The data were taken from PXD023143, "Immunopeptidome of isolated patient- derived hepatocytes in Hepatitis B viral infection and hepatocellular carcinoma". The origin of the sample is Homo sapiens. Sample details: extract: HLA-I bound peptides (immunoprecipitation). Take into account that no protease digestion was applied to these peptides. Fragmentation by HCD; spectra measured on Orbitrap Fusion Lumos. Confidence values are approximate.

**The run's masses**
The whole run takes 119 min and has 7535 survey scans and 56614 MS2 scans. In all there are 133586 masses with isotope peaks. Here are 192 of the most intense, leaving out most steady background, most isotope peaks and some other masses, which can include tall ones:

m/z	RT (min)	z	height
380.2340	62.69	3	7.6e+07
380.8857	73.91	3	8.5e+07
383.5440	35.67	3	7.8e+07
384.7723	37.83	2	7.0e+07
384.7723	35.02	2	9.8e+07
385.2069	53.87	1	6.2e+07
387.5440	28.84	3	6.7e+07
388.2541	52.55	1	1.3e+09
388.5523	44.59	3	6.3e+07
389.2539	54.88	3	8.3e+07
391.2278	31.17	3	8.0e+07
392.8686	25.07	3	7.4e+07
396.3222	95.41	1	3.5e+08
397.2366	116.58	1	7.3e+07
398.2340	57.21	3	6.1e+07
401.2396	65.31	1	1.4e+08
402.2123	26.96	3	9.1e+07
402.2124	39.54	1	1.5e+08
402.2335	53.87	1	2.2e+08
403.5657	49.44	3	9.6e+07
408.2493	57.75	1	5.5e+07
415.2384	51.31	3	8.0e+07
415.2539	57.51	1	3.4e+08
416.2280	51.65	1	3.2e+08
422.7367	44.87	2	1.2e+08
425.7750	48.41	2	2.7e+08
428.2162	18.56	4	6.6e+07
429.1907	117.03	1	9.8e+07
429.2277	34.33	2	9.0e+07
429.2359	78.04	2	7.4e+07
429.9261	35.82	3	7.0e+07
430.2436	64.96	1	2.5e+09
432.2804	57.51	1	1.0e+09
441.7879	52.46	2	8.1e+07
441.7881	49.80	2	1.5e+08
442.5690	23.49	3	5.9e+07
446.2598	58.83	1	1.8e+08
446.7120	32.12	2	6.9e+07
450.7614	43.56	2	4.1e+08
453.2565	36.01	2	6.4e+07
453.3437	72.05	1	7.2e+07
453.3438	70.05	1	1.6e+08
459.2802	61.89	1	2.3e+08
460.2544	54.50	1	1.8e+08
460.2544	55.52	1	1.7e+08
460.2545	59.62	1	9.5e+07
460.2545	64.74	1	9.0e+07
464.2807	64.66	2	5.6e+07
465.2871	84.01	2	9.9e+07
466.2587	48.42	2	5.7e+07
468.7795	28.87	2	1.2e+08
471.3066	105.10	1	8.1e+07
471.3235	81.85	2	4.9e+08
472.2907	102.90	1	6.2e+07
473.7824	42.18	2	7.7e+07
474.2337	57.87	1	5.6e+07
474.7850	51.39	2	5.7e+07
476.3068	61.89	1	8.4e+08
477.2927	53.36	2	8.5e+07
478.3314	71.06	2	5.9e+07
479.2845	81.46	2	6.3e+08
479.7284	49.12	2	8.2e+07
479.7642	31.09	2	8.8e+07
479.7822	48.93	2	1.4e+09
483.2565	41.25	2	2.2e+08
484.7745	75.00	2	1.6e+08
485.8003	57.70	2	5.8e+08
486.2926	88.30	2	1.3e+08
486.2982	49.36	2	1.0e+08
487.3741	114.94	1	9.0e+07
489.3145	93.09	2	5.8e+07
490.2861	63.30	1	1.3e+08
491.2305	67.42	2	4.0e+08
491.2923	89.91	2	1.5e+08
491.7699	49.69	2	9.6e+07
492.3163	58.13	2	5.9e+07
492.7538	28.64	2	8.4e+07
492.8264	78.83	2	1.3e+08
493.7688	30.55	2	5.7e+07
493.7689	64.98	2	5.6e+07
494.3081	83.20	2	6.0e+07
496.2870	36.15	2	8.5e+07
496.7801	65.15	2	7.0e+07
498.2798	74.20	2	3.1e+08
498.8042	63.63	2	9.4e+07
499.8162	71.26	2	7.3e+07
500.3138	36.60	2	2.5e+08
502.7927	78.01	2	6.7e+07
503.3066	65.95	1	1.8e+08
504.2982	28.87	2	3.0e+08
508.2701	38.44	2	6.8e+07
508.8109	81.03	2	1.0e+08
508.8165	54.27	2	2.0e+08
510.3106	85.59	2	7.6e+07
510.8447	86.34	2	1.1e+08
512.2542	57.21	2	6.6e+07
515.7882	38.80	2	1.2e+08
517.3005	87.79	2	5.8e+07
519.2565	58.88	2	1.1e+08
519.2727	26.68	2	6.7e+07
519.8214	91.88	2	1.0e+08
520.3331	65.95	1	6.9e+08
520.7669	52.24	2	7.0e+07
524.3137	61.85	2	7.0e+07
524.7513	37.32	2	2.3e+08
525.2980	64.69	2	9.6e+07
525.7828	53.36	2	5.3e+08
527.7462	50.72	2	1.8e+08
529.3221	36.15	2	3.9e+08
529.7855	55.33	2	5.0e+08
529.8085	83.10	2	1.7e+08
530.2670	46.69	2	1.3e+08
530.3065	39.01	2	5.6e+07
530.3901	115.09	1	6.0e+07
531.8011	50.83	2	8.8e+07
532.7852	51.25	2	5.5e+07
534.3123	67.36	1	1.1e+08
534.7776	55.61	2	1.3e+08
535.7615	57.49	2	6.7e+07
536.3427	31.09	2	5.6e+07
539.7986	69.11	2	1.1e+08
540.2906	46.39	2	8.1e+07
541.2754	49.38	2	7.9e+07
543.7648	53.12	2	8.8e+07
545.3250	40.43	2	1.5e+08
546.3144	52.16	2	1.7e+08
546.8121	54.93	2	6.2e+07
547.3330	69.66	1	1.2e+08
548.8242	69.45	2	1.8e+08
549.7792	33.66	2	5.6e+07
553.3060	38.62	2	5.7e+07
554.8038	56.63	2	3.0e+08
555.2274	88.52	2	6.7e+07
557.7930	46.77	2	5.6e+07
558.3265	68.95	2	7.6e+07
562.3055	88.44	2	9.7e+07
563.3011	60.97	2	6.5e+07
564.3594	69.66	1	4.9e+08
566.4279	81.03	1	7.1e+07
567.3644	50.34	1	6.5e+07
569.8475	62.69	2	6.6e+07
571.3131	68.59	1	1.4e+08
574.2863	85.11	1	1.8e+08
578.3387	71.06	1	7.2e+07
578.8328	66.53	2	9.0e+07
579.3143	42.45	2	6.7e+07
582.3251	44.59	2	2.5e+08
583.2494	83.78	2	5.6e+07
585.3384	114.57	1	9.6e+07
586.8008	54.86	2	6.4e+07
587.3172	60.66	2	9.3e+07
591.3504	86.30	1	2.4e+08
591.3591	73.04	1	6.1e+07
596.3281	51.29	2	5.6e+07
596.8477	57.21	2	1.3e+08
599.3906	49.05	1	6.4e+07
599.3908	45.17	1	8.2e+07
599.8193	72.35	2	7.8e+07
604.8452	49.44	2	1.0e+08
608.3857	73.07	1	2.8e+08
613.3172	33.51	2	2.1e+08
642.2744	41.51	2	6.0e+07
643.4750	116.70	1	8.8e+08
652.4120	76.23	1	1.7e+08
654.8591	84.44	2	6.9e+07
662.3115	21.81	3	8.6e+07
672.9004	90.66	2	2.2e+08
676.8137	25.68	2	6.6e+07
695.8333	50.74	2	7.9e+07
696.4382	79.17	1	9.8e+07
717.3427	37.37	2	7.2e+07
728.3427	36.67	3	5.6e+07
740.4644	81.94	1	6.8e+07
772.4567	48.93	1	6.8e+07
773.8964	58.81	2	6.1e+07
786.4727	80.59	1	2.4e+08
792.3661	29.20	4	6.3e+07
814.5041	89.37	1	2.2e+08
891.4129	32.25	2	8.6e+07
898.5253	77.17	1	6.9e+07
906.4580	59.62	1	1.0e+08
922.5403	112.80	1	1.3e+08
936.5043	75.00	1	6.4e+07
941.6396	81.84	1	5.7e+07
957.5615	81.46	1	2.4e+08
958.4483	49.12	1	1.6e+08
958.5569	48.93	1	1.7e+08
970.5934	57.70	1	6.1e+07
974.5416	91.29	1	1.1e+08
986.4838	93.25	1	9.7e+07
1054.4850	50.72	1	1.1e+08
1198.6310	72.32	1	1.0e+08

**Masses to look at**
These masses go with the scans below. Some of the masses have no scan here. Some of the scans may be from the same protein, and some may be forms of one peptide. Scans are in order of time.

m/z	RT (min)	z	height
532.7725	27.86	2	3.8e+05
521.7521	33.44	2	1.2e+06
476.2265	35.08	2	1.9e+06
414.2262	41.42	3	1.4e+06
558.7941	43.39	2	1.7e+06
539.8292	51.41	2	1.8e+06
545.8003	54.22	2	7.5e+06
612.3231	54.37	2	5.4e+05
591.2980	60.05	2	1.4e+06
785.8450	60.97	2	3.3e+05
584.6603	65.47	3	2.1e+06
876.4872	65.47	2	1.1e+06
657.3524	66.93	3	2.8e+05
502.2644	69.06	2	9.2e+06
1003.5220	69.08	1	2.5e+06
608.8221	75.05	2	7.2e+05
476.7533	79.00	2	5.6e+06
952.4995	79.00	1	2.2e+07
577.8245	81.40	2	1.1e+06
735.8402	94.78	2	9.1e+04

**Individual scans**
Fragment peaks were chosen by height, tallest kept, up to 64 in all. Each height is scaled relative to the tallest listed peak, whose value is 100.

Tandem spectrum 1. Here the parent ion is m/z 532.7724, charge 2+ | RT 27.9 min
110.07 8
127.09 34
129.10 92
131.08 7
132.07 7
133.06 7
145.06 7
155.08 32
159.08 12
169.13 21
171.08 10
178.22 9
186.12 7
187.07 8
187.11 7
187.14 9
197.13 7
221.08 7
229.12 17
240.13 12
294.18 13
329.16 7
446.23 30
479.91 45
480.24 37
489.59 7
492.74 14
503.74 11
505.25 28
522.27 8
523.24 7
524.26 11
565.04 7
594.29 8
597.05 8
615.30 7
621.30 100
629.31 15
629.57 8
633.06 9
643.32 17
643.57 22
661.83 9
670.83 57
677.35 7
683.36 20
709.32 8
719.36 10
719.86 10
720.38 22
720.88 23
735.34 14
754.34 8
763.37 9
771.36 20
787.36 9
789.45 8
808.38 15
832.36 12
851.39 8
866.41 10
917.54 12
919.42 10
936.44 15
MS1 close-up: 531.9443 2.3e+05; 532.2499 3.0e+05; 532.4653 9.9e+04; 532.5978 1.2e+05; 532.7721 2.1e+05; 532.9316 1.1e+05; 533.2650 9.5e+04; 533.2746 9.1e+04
What each peak is:
mz,ion
294.18,y2+ +KF
480.24,y4+ +GE
594.29,y5+ +N
709.32,y6+ +D
808.38,y7+ +V
936.44,y8+ +Q
771.36,b7+
919.42,y8-NH3+
240.13,b2-NH3+
754.34,b7-NH3+
524.26,p-NH3++
Best match: KQVDNGEKF (90%)
From: Nck-associated protein 1-like (NCKAP1L, P55160)

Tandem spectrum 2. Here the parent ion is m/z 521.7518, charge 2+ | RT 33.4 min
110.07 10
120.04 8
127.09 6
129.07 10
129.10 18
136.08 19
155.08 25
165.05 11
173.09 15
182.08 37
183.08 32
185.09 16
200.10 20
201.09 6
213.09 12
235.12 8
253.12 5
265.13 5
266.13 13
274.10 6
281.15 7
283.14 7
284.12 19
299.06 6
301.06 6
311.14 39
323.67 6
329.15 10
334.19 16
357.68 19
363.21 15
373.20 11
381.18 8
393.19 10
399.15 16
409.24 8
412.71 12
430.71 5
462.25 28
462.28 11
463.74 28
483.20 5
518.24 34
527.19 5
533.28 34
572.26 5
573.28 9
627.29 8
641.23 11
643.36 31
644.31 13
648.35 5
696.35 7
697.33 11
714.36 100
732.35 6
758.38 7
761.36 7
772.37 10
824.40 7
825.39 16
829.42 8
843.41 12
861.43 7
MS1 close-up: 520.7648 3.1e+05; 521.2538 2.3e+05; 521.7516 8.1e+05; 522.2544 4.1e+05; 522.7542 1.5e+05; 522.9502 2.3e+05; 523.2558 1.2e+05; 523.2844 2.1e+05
What each peak is:
mz,ion
182.08,y1+ +Y
253.12,y2+ +A
381.18,y3+ +Q
518.24,y4+ +H
714.36,y6+ +PV
357.68,y6++
201.09,b2+ +EA
329.15,b3+ +Q
861.43,b8+
697.33,y6-NH3+
825.39,y7-NH3+
183.08,b2-H2O+
311.14,b3-H2O+
772.37,b7-H2O+
843.41,b8-H2O+
173.09,a2+
200.10,int. AQ
266.13,int. HQ
334.19,int. PVH
462.25,int. QPVH
533.28,int. PVHQA
110.07,imm H
136.08,imm Y
Best match: EAQPVHQAY (99%)
From: Zinc finger protein 148 (ZNF148, Q9UQR1)
Likely also present: DPADPHKVY [z=2] - b2+ 213.09, y2+ 281.15, b3+ 284.12, b4+ 399.15, y3+ 409.24, y5+ 643.36, y6+ 758.38, b7+ 761.36, y7+ 829.42

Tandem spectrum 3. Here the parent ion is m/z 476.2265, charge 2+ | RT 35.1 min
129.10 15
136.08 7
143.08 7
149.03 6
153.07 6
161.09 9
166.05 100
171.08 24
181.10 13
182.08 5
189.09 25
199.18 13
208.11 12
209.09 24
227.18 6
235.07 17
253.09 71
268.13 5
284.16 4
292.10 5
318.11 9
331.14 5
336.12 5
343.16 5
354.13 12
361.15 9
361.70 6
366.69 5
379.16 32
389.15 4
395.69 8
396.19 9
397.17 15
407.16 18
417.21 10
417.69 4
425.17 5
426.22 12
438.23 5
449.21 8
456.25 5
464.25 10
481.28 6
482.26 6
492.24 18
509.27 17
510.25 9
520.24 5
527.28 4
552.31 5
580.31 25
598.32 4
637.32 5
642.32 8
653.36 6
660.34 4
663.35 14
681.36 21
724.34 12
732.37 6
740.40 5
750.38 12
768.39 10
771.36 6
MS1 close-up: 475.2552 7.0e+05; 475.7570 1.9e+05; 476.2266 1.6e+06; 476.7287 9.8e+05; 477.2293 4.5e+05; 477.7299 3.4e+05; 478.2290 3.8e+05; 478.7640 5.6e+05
What each peak is:
mz,ion
166.05,y1+ +M[Oxidation]
253.09,y2+ +S
354.13,y3+ +T
425.17,y4+ +A
527.28,b5+
598.32,b6+ +A
189.09,y2-CH4SO+
235.07,y2-H2O+
336.12,y3-H2O+
407.16,y4-H2O+
520.24,y5-H2O+
208.11,b2-H2O+
209.09,b2-NH3+
396.19,b4-H2O+
397.17,b4-NH3+
509.27,b5-H2O+
510.25,b5-NH3+
580.31,b6-H2O+
681.36,b7-H2O+
768.39,b8-H2O+
Best match: QPSTIATSM[Oxidation] (99%)
From: Eukaryotic translation initiation factor 6 (EIF6, P56537)

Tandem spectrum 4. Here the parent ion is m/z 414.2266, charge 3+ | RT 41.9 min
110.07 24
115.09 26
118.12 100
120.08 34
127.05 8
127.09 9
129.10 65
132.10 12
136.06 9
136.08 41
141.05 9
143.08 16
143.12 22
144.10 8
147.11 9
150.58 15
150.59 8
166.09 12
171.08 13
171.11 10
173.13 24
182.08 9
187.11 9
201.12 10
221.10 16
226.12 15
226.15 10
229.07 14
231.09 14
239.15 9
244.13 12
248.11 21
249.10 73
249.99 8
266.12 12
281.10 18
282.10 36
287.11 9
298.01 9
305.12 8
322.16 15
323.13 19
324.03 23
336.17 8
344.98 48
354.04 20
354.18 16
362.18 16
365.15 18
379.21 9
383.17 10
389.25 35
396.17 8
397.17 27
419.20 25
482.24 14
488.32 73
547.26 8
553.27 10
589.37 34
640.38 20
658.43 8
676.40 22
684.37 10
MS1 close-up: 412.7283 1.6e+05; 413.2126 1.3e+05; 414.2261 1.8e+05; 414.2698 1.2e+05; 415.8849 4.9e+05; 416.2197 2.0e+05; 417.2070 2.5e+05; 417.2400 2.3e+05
What each peak is:
mz,ion
132.10,y1+ +I
389.25,y3+ +RT
488.32,y4+ +V
589.37,y5+ +T
676.40,y6+ +S
266.12,b2+ +QH
379.21,b3+ +L
248.11,b2-H2O+
249.10,b2-NH3+
362.18,b3-NH3+
419.20,b4-NH3+
547.26,b5-H2O+
110.07,imm H
Best match: QHLGESTVRTI (99%)
From: ATP synthase F(1) complex subunit beta, mitochondrial (ATP5F1B, P06576)

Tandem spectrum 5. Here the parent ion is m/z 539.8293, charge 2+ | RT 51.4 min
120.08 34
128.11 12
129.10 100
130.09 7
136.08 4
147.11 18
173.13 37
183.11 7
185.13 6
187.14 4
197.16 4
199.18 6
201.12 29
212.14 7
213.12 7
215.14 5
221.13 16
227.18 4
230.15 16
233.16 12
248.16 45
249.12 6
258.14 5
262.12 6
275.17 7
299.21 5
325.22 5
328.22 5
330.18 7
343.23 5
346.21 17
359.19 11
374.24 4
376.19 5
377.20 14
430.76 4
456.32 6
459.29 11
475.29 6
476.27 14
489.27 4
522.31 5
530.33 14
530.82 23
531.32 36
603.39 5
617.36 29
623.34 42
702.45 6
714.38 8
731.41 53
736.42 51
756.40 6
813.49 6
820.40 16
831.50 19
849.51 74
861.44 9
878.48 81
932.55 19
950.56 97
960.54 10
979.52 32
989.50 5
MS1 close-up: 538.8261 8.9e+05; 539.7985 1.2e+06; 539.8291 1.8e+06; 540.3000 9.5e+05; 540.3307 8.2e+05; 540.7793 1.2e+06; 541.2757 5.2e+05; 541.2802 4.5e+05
What each peak is:
mz,ion
147.11,y1+ +K
248.16,y2+ +T
377.20,y3+ +E
476.27,y4+ +V
623.34,y5+ +F
736.42,y6+ +I
849.51,y7+ +I
950.56,y8+ +T
230.15,b2+ +KT
343.23,b3+ +I
456.32,b4+ +I
603.39,b5+ +F
702.45,b6+ +V
831.50,b7+ +E
932.55,b8+ +T
129.10,y1-H2O+
130.09,y1-NH3+
359.19,y3-H2O+
212.14,b2-H2O+
213.12,b2-NH3+
325.22,b3-H2O+
813.49,b7-H2O+
530.82,p-H2O++
531.32,p-NH3++
187.14,int. TI-CO
199.18,int. II-CO
215.14,int. TI
227.18,int. II
328.22,int. TII
374.24,int. IIF
376.19,int. FVE
475.29,int. TIIF
489.27,int. IFVE
120.08,imm F
Best match: KTIIFVETK (99%)
From: Probable ATP-dependent RNA helicase DDX17 (DDX17, Q92841)

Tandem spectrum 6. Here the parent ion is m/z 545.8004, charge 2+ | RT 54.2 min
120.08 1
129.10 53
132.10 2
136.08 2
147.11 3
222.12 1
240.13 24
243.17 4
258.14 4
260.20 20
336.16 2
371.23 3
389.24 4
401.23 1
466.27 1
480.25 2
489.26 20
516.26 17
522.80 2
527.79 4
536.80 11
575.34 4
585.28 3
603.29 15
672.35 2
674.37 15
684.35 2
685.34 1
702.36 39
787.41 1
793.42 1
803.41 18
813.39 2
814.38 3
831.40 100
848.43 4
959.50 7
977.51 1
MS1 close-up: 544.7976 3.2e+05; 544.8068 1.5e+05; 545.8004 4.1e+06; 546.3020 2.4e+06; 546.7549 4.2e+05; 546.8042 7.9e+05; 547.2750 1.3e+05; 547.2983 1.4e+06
What each peak is:
mz,ion
132.10,y1+ +L
260.20,y2+ +K
389.24,y3+ +E
575.34,y5+ +SV
401.23,b3+ +RML
516.26,b4+ +D
603.29,b5+ +S
702.36,b6+ +V
831.40,b7+ +E
959.50,b8+ +K
480.25,b8++
243.17,y2-NH3+
371.23,y3-H2O+
672.35,y6-H2O+
585.28,b5-H2O+
684.35,b6-H2O+
685.34,b6-NH3+
813.39,b7-H2O+
814.38,b7-NH3+
674.37,a6+
803.41,a7+
536.80,p-H2O++
240.13,int. EK-H2O
258.14,int. EK
Best match: RMLDSVEKL (99%)
From: Nck-associated protein 1-like (NCKAP1L, P55160)

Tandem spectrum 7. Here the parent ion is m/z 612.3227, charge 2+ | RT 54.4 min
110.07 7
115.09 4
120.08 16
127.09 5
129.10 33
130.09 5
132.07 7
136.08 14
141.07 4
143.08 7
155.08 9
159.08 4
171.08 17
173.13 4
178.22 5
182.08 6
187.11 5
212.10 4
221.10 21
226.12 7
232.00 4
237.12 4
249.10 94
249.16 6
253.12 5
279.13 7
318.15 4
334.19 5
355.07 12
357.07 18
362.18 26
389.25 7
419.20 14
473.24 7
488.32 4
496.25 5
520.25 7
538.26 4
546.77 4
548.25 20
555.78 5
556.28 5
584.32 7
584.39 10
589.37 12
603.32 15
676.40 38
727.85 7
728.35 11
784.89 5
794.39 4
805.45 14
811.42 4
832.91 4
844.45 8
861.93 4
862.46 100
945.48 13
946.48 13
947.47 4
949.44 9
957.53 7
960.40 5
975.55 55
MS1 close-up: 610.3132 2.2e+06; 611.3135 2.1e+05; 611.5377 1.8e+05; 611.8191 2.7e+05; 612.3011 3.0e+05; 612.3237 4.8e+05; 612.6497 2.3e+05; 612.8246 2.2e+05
Relative to scan 4, this peptide measures about 17.03 Da lighter. Shared peaks include that scan's y3+, y4+, y5+ and y6+. Moved by the same mass: that scan's b2+ to 249.10, b3+ to 362.18.
What each peak is:
mz,ion
389.25,y3+ +RTI
488.32,y4+ +V
589.37,y5+ +T
676.40,y6+ +S
805.45,y7+ +E
862.46,y8+ +G
975.55,y9+ +L
249.10,b2+ +[Gln->pyro-Glu]-QH
362.18,b3+ +L
419.20,b4+ +G
548.25,b5+ +E
318.15,b6++ +S
496.25,b9++ +TVR
546.77,b10++ +T
844.45,y8-H2O+
957.53,y9-H2O+
538.26,b10-NH3++
221.10,a2+
334.19,a3+
520.25,a5+
603.32,p-H2O++
110.07,imm H
Best match: [Gln->pyro-Glu]-QHLGESTVRTI (99%)
From: ATP synthase F(1) complex subunit beta, mitochondrial (ATP5F1B, P06576)

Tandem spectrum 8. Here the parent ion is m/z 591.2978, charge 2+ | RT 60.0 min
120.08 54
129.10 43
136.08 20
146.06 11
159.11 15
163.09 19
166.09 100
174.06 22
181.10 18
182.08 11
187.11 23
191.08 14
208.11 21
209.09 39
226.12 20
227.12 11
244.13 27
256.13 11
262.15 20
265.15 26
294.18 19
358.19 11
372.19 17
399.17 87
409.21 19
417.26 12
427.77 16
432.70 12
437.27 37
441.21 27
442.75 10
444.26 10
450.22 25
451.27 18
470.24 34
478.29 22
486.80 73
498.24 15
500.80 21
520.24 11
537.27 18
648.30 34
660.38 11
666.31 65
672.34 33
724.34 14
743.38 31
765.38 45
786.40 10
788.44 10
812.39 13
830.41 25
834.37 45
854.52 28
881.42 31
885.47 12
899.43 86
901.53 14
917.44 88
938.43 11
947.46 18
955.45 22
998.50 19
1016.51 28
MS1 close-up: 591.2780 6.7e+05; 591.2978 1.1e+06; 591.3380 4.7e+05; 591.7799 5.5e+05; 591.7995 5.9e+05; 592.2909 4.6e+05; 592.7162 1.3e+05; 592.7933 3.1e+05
What each peak is:
mz,ion
166.09,y1+ +F
265.15,y2+ +V
672.34,b6+
743.38,b7+ +A
372.19,b7++
830.41,b8+ +S
917.44,b9+ +S
1016.51,b10+ +V
812.39,b8-H2O+
899.43,b9-H2O+
450.22,b9-H2O++
998.50,b10-H2O+
120.08,imm F
Best match: MPKSEVASSVF (99%)
From: Oxysterol-binding protein-related protein 11 (OSBPL11, Q9BXB4)
Likely also present: RLFKDQLVY [z=2] - y1+ 182.08, b3+ 417.26, b5+ 660.38, b6+ 788.44, b7+ 901.53

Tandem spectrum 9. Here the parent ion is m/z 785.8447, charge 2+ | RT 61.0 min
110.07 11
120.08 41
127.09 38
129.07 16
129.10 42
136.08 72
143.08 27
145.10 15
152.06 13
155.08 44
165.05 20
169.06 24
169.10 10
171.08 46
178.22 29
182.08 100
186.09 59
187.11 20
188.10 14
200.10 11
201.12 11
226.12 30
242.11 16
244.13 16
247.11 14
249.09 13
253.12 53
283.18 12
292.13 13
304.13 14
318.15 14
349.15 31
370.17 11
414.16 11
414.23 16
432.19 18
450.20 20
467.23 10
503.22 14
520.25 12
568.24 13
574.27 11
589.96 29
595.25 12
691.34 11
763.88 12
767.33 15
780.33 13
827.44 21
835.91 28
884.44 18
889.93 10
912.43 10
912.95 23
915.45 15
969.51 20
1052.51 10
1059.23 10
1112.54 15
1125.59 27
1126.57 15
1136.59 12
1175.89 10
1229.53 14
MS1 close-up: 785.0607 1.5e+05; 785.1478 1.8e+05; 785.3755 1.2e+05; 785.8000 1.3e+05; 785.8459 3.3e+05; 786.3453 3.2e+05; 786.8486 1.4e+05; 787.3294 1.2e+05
What each peak is:
mz,ion
182.08,y1+ +Y
253.12,y2+ +A
186.09,b2+ +GQ
349.15,b3+ +Y
450.20,b4+ +T
169.06,b2-NH3+
432.19,b4-H2O+
595.25,b5-H2O+
780.33,b7-H2O+
1229.53,b12-H2O+
200.10,int. GAA
292.13,int. YGA
136.08,imm Y
Best match: GQYTYGQGTYGAAAY (90%)
From: Probable ATP-dependent RNA helicase DDX17 (DDX17, Q92841)

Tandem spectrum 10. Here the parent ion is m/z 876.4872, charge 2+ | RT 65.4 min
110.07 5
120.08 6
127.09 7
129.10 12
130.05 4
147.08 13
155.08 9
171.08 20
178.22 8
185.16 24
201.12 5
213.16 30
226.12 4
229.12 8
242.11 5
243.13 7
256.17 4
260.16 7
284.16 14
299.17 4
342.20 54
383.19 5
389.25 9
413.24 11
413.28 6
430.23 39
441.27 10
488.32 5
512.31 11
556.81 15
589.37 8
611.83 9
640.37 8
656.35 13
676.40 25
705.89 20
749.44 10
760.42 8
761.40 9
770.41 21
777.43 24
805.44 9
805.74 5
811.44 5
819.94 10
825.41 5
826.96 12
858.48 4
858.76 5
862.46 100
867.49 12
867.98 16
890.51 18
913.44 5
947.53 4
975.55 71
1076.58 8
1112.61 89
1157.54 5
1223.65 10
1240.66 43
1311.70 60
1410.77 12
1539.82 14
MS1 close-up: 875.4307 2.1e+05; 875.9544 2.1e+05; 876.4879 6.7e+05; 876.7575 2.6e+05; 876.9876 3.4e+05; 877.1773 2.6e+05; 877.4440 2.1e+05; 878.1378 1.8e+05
Relative to scan 4, the neutral mass is about 511.30 Da heavier. Shared peaks include scan 4's y3+, y4+, y5+ and y6+. Shifted by that mass: that scan's b2+ to 777.43 (b7+ here), b3+ to 890.51 (b8+ here).
What each peak is:
mz,ion
389.25,y3+ +RTI
488.32,y4+ +V
589.37,y5+ +T
676.40,y6+ +S
805.44,y7+ +E
862.46,y8+ +G
975.55,y9+ +L
1112.61,y10+ +H
556.81,y10++
1240.66,y11+ +Q
1311.70,y12+ +A
656.35,y12++
1410.77,y13+ +V
705.89,y13++
1539.82,y14+ +E
770.41,y14++
826.96,y15++ +L
213.16,b2+ +VL
342.20,b3+ +E
441.27,b4+ +V
512.31,b5+ +A
640.37,b6+ +Q
777.43,b7+ +H
890.51,b8+ +L
947.53,b9+ +G
1076.58,b10+ +E
760.42,b14++
1223.65,y11-NH3+
611.83,y11-H2O++
185.16,a2+
413.28,a4+
867.49,p-H2O++
867.98,p-NH3++
201.12,int. TV
229.12,int. EV
243.13,int. LE
299.17,int. VAQ
413.24,int. LEVA
110.07,imm H
Best match: VLEVAQHLGESTVRTI (99%)
From: ATP synthase F(1) complex subunit beta, mitochondrial (ATP5F1B, P06576)

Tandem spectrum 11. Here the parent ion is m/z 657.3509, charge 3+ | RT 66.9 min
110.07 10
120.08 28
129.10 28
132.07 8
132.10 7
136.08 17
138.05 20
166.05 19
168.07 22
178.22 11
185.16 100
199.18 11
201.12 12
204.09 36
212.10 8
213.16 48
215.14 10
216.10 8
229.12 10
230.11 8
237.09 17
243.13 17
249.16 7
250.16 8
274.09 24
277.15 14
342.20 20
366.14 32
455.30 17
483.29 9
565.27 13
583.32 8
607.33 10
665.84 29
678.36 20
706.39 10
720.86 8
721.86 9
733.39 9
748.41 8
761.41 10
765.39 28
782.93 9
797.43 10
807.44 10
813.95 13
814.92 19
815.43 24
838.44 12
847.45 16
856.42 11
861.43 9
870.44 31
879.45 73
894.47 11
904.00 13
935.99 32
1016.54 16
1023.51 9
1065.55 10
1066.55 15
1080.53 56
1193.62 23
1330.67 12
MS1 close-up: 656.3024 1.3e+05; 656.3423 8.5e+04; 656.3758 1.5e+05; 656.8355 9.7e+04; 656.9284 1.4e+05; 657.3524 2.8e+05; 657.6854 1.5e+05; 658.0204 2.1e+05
Against scan 10, the neutral mass is about 218.07 Da heavier. Shared peaks include scan 10's b2+ and b3+. Moved by the same mass: scan 10's y3+ to 607.33 (y5+ here), y4+ to 706.39 (y6+ here), y5+ to 807.44 (y7+ here), y6+ to 894.47 (y8+ here), y7+ to 1023.51 (y9+ here).
What each peak is:
mz,ion
166.05,y1+ +M[Oxidation]
237.09,y2+ +A
607.33,y5+ +RTI
706.39,y6+ +V
807.44,y7+ +T
894.47,y8+ +S
1023.51,y9+ +E
1080.53,y10+ +G
1193.62,y11+ +L
1330.67,y12+ +H
665.84,y12++
765.39,y14++ +AQ
814.92,y15++ +V
879.45,y16++ +E
935.99,y17++ +L
213.16,b2+ +VL
342.20,b3+ +E
1016.54,y10-CH4SO+
720.86,y13-H2O++
733.39,y14-CH4SO++
782.93,y15-CH4SO++
847.45,y16-CH4SO++
870.44,y16-H2O++
185.16,a2+
201.12,int. TV
215.14,int. TI
229.12,int. EV
243.13,int. LE
110.07,imm H
815.43,y15++ isotope
Best match: VLEVAQHLGESTVRTIAM[Oxidation] (99%)
From: ATP synthase F(1) complex subunit beta, mitochondrial (ATP5F1B, P06576)

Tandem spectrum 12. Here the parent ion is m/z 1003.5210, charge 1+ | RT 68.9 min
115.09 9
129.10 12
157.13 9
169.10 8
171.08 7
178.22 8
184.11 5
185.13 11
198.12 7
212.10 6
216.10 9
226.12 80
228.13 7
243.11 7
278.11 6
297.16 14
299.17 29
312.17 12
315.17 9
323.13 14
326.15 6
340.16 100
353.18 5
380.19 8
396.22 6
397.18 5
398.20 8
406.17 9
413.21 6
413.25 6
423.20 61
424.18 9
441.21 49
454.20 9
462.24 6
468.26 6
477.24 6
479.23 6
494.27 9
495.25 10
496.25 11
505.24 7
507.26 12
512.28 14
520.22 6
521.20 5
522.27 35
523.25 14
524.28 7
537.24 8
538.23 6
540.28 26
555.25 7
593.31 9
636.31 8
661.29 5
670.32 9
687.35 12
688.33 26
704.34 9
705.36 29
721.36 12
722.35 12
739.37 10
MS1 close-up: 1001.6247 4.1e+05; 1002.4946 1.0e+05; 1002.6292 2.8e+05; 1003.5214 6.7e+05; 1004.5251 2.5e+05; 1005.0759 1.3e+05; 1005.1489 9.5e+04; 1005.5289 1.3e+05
What each peak is:
mz,ion
705.36,y6+
185.13,b2+ +AL
299.17,b3+ +N
396.22,b4+ +P
524.28,b5+ +Q
739.37,b7+ +NT
462.24,y4-H2O+
687.35,y6-H2O+
688.33,y6-NH3+
507.26,b5-NH3+
721.36,b7-H2O+
722.35,b7-NH3+
157.13,a2+
Best match: ALNPQNTVF (99%)
From: Heat shock 70 kDa protein 1A (HSPA1A, P0DMV8)

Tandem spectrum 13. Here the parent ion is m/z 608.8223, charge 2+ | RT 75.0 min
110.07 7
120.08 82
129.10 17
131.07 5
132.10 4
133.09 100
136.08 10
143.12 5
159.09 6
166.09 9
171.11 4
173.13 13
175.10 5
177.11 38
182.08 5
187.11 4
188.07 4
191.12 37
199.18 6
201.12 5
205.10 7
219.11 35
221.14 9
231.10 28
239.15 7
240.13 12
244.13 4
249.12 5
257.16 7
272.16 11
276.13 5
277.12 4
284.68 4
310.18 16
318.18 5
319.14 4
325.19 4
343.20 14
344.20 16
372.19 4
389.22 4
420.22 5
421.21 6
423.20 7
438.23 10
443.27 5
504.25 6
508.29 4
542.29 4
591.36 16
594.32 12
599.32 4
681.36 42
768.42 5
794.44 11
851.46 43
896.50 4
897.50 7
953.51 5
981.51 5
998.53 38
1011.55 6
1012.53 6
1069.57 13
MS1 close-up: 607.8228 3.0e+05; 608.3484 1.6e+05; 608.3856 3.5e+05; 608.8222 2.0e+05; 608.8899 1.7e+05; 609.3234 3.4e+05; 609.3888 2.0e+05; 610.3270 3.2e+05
What each peak is:
mz,ion
182.08,y1+ +Y
310.18,y2+ +K
438.23,y3+ +Q
594.32,y5+ +GV
681.36,y6+ +S
794.44,y7+ +I
851.46,y8+ +G
998.53,y9+ +F
1069.57,y10+ +A
219.11,b2+ +FA
423.20,b4+ +FG
420.22,y3-H2O+
421.21,y3-NH3+
981.51,y9-NH3+
191.12,a2+
143.12,int. GI-CO
171.11,int. GI
173.13,int. IS-CO
201.12,int. IS
205.10,int. FG
244.13,int. SGV
257.16,int. QK
276.13,int. AFG
318.18,int. FGI
372.19,int. SGVQ
389.22,int. AFGI
120.08,imm F
136.08,imm Y
Best match: FAFGISGVQKY (99%)
From: Interleukin-33 (IL33, O95760)

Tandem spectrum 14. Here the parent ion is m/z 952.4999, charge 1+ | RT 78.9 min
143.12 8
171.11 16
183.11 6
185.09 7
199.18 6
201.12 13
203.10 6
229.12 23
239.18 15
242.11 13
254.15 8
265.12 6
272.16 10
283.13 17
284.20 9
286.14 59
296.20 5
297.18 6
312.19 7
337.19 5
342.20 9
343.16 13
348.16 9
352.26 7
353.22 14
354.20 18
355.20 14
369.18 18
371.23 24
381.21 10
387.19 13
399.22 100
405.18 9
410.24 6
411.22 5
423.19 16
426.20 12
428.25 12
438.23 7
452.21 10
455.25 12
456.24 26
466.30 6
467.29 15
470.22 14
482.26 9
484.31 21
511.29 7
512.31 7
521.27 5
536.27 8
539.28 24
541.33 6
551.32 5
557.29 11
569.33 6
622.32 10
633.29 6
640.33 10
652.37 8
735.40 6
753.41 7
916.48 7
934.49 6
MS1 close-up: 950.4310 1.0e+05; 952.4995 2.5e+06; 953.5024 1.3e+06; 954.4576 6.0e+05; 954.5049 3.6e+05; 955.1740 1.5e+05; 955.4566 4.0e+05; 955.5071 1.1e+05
What each peak is:
mz,ion
283.13,y2+ +TY
171.11,b2+ +IG
284.20,b3+ +I
399.22,b4+ +D
512.31,b5+ +L
569.33,b6+ +G
265.12,y2-H2O+
423.19,y4-H2O+
536.27,y5-H2O+
381.21,b4-H2O+
551.32,b6-H2O+
652.37,b7-H2O+
753.41,b8-H2O+
143.12,a2+
371.23,a4+
484.31,a5+
541.33,a6+
934.49,p-H2O+
254.15,int. LGT-H2O
272.16,int. LGT
286.14,int. GID
342.20,int. IDL
387.19,int. DLGT
Best match: IGIDLGTTY (99%)
From: Heat shock 70 kDa protein 1A (HSPA1A, P0DMV8) (or a close relative)

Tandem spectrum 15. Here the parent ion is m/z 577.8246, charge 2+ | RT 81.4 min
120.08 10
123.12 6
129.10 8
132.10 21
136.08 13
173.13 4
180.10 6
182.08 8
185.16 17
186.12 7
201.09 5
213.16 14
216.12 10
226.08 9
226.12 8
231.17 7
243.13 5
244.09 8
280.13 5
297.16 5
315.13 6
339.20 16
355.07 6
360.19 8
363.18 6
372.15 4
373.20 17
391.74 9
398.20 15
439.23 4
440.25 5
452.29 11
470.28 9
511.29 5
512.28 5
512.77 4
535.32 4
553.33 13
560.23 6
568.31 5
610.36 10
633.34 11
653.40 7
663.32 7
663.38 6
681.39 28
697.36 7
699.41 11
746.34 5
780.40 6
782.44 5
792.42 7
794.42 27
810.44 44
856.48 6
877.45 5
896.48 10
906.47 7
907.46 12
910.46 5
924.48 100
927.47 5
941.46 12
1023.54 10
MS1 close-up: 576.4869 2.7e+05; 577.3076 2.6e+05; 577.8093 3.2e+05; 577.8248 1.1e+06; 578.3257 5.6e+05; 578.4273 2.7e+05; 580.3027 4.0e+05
What each peak is:
mz,ion
132.10,y1+ +L
231.17,y2+ +V
339.20,b3+ +LPQ
452.29,b4+ +L
553.33,b5+ +T
610.36,b6+ +G
681.39,b7+ +A
810.44,b8+ +E
924.48,b9+ +N
1023.54,b10+ +V
213.16,y2-H2O+
927.47,y9-NH3+
535.32,b5-H2O+
663.38,b7-H2O+
792.42,b8-H2O+
906.47,b9-H2O+
907.46,b9-NH3+
653.40,a7+
782.44,a8+
896.48,a9+
201.09,int. AE
226.08,int. EN-H2O
226.12,int. PQ
244.09,int. EN
315.13,int. AEN
372.15,int. GAEN
440.25,int. PQLT
568.31,int. PQLTGA
Best match: LPQLTGAENVL (90%); else PLQLTGAENVL (5%)
From: Nck-associated protein 1-like (NCKAP1L, P55160)

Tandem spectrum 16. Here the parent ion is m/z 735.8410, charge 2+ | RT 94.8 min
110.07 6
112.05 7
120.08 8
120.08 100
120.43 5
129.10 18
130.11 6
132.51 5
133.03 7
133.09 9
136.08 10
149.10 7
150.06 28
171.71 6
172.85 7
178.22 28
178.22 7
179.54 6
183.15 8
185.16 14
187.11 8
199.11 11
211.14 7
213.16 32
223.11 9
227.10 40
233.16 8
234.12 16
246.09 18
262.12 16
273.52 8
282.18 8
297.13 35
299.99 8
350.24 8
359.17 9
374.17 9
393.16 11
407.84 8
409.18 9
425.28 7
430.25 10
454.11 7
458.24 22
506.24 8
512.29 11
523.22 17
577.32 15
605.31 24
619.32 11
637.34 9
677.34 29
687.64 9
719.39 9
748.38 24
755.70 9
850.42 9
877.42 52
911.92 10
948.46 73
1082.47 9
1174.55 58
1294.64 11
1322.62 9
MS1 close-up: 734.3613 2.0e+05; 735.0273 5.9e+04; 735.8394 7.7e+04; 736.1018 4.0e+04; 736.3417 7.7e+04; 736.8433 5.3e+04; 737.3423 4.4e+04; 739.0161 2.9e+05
What each peak is:
mz,ion
150.06,y1+ +M
297.13,y2+ +F
523.22,y4+ +PE
677.34,b6+
748.38,b7+ +A
877.42,b8+ +E
948.46,b9+ +A
1174.55,b11+ +PE
409.18,b4-H2O+
183.15,int. PI-CO
199.11,int. PE-CO
211.14,int. PI
227.10,int. PE
282.18,int. API
374.17,int. PEF
619.32,int. PIHAEA
110.07,imm H
120.08,imm F
Best match: [Gln->pyro-Glu]-QFAPIHAEAPEFM (99%)
From: ATP synthase F(1) complex subunit beta, mitochondrial (ATP5F1B, P06576)

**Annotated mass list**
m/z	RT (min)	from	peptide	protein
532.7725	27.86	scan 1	KQVDNGEKF	NCKAP1L
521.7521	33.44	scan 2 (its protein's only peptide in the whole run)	EAQPVHQAY	ZNF148 (rests on one peptide)
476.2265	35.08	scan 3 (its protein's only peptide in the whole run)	QPSTIATSM[Oxidation]	EIF6 (rests on one peptide)
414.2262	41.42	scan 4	QHLGESTVRTI	ATP5F1B
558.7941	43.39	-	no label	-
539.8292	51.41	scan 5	KTIIFVETK	DDX17
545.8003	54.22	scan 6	RMLDSVEKL	NCKAP1L
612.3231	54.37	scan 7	[Gln->pyro-Glu]-QHLGESTVRTI	ATP5F1B
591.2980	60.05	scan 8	MPKSEVASSVF	OSBPL11
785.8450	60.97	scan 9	GQYTYGQGTYGAAAY	DDX17
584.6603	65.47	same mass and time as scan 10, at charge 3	VLEVAQHLGESTVRTI	ATP5F1B
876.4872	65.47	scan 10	VLEVAQHLGESTVRTI	ATP5F1B
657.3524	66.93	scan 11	VLEVAQHLGESTVRTIAM[Oxidation]	ATP5F1B
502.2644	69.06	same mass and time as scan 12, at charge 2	ALNPQNTVF	HSPA1A
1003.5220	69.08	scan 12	ALNPQNTVF	HSPA1A
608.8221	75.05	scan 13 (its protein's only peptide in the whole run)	FAFGISGVQKY	IL33 (rests on one peptide)
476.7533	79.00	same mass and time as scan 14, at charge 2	IGIDLGTTY	HSPA1A (or a close relative)
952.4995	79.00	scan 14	IGIDLGTTY	HSPA1A (or a close relative)
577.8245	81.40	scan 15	LPQLTGAENVL	NCKAP1L
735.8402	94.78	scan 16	[Gln->pyro-Glu]-QFAPIHAEAPEFM	ATP5F1B

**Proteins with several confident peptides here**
- Scans 1, 6 and 15: 3 peptides of Nck-associated protein 1-like (NCKAP1L, P55160). These scans cover residues 472-480, 523-531 and 895-905 of its 1127 residues.
- Scans 4, 7, 10, 11 and 16: 4 peptides of ATP synthase F(1) complex subunit beta, mitochondrial (ATP5F1B, P06576). These scans cover residues 96-113 and 162-174 of its 529 residues.
- Scans 5 and 9: 2 peptides of Probable ATP-dependent RNA helicase DDX17 (DDX17, Q92841). These scans cover residues 420-428 and 631-645 of its 729 residues.
- Scans 12 and 14: 2 peptides of Heat shock 70 kDa protein 1A (HSPA1A, P0DMV8). These scans cover residues 7-15 and 60-68 of its 641 residues. 1 of the peptides could also come from a close relative.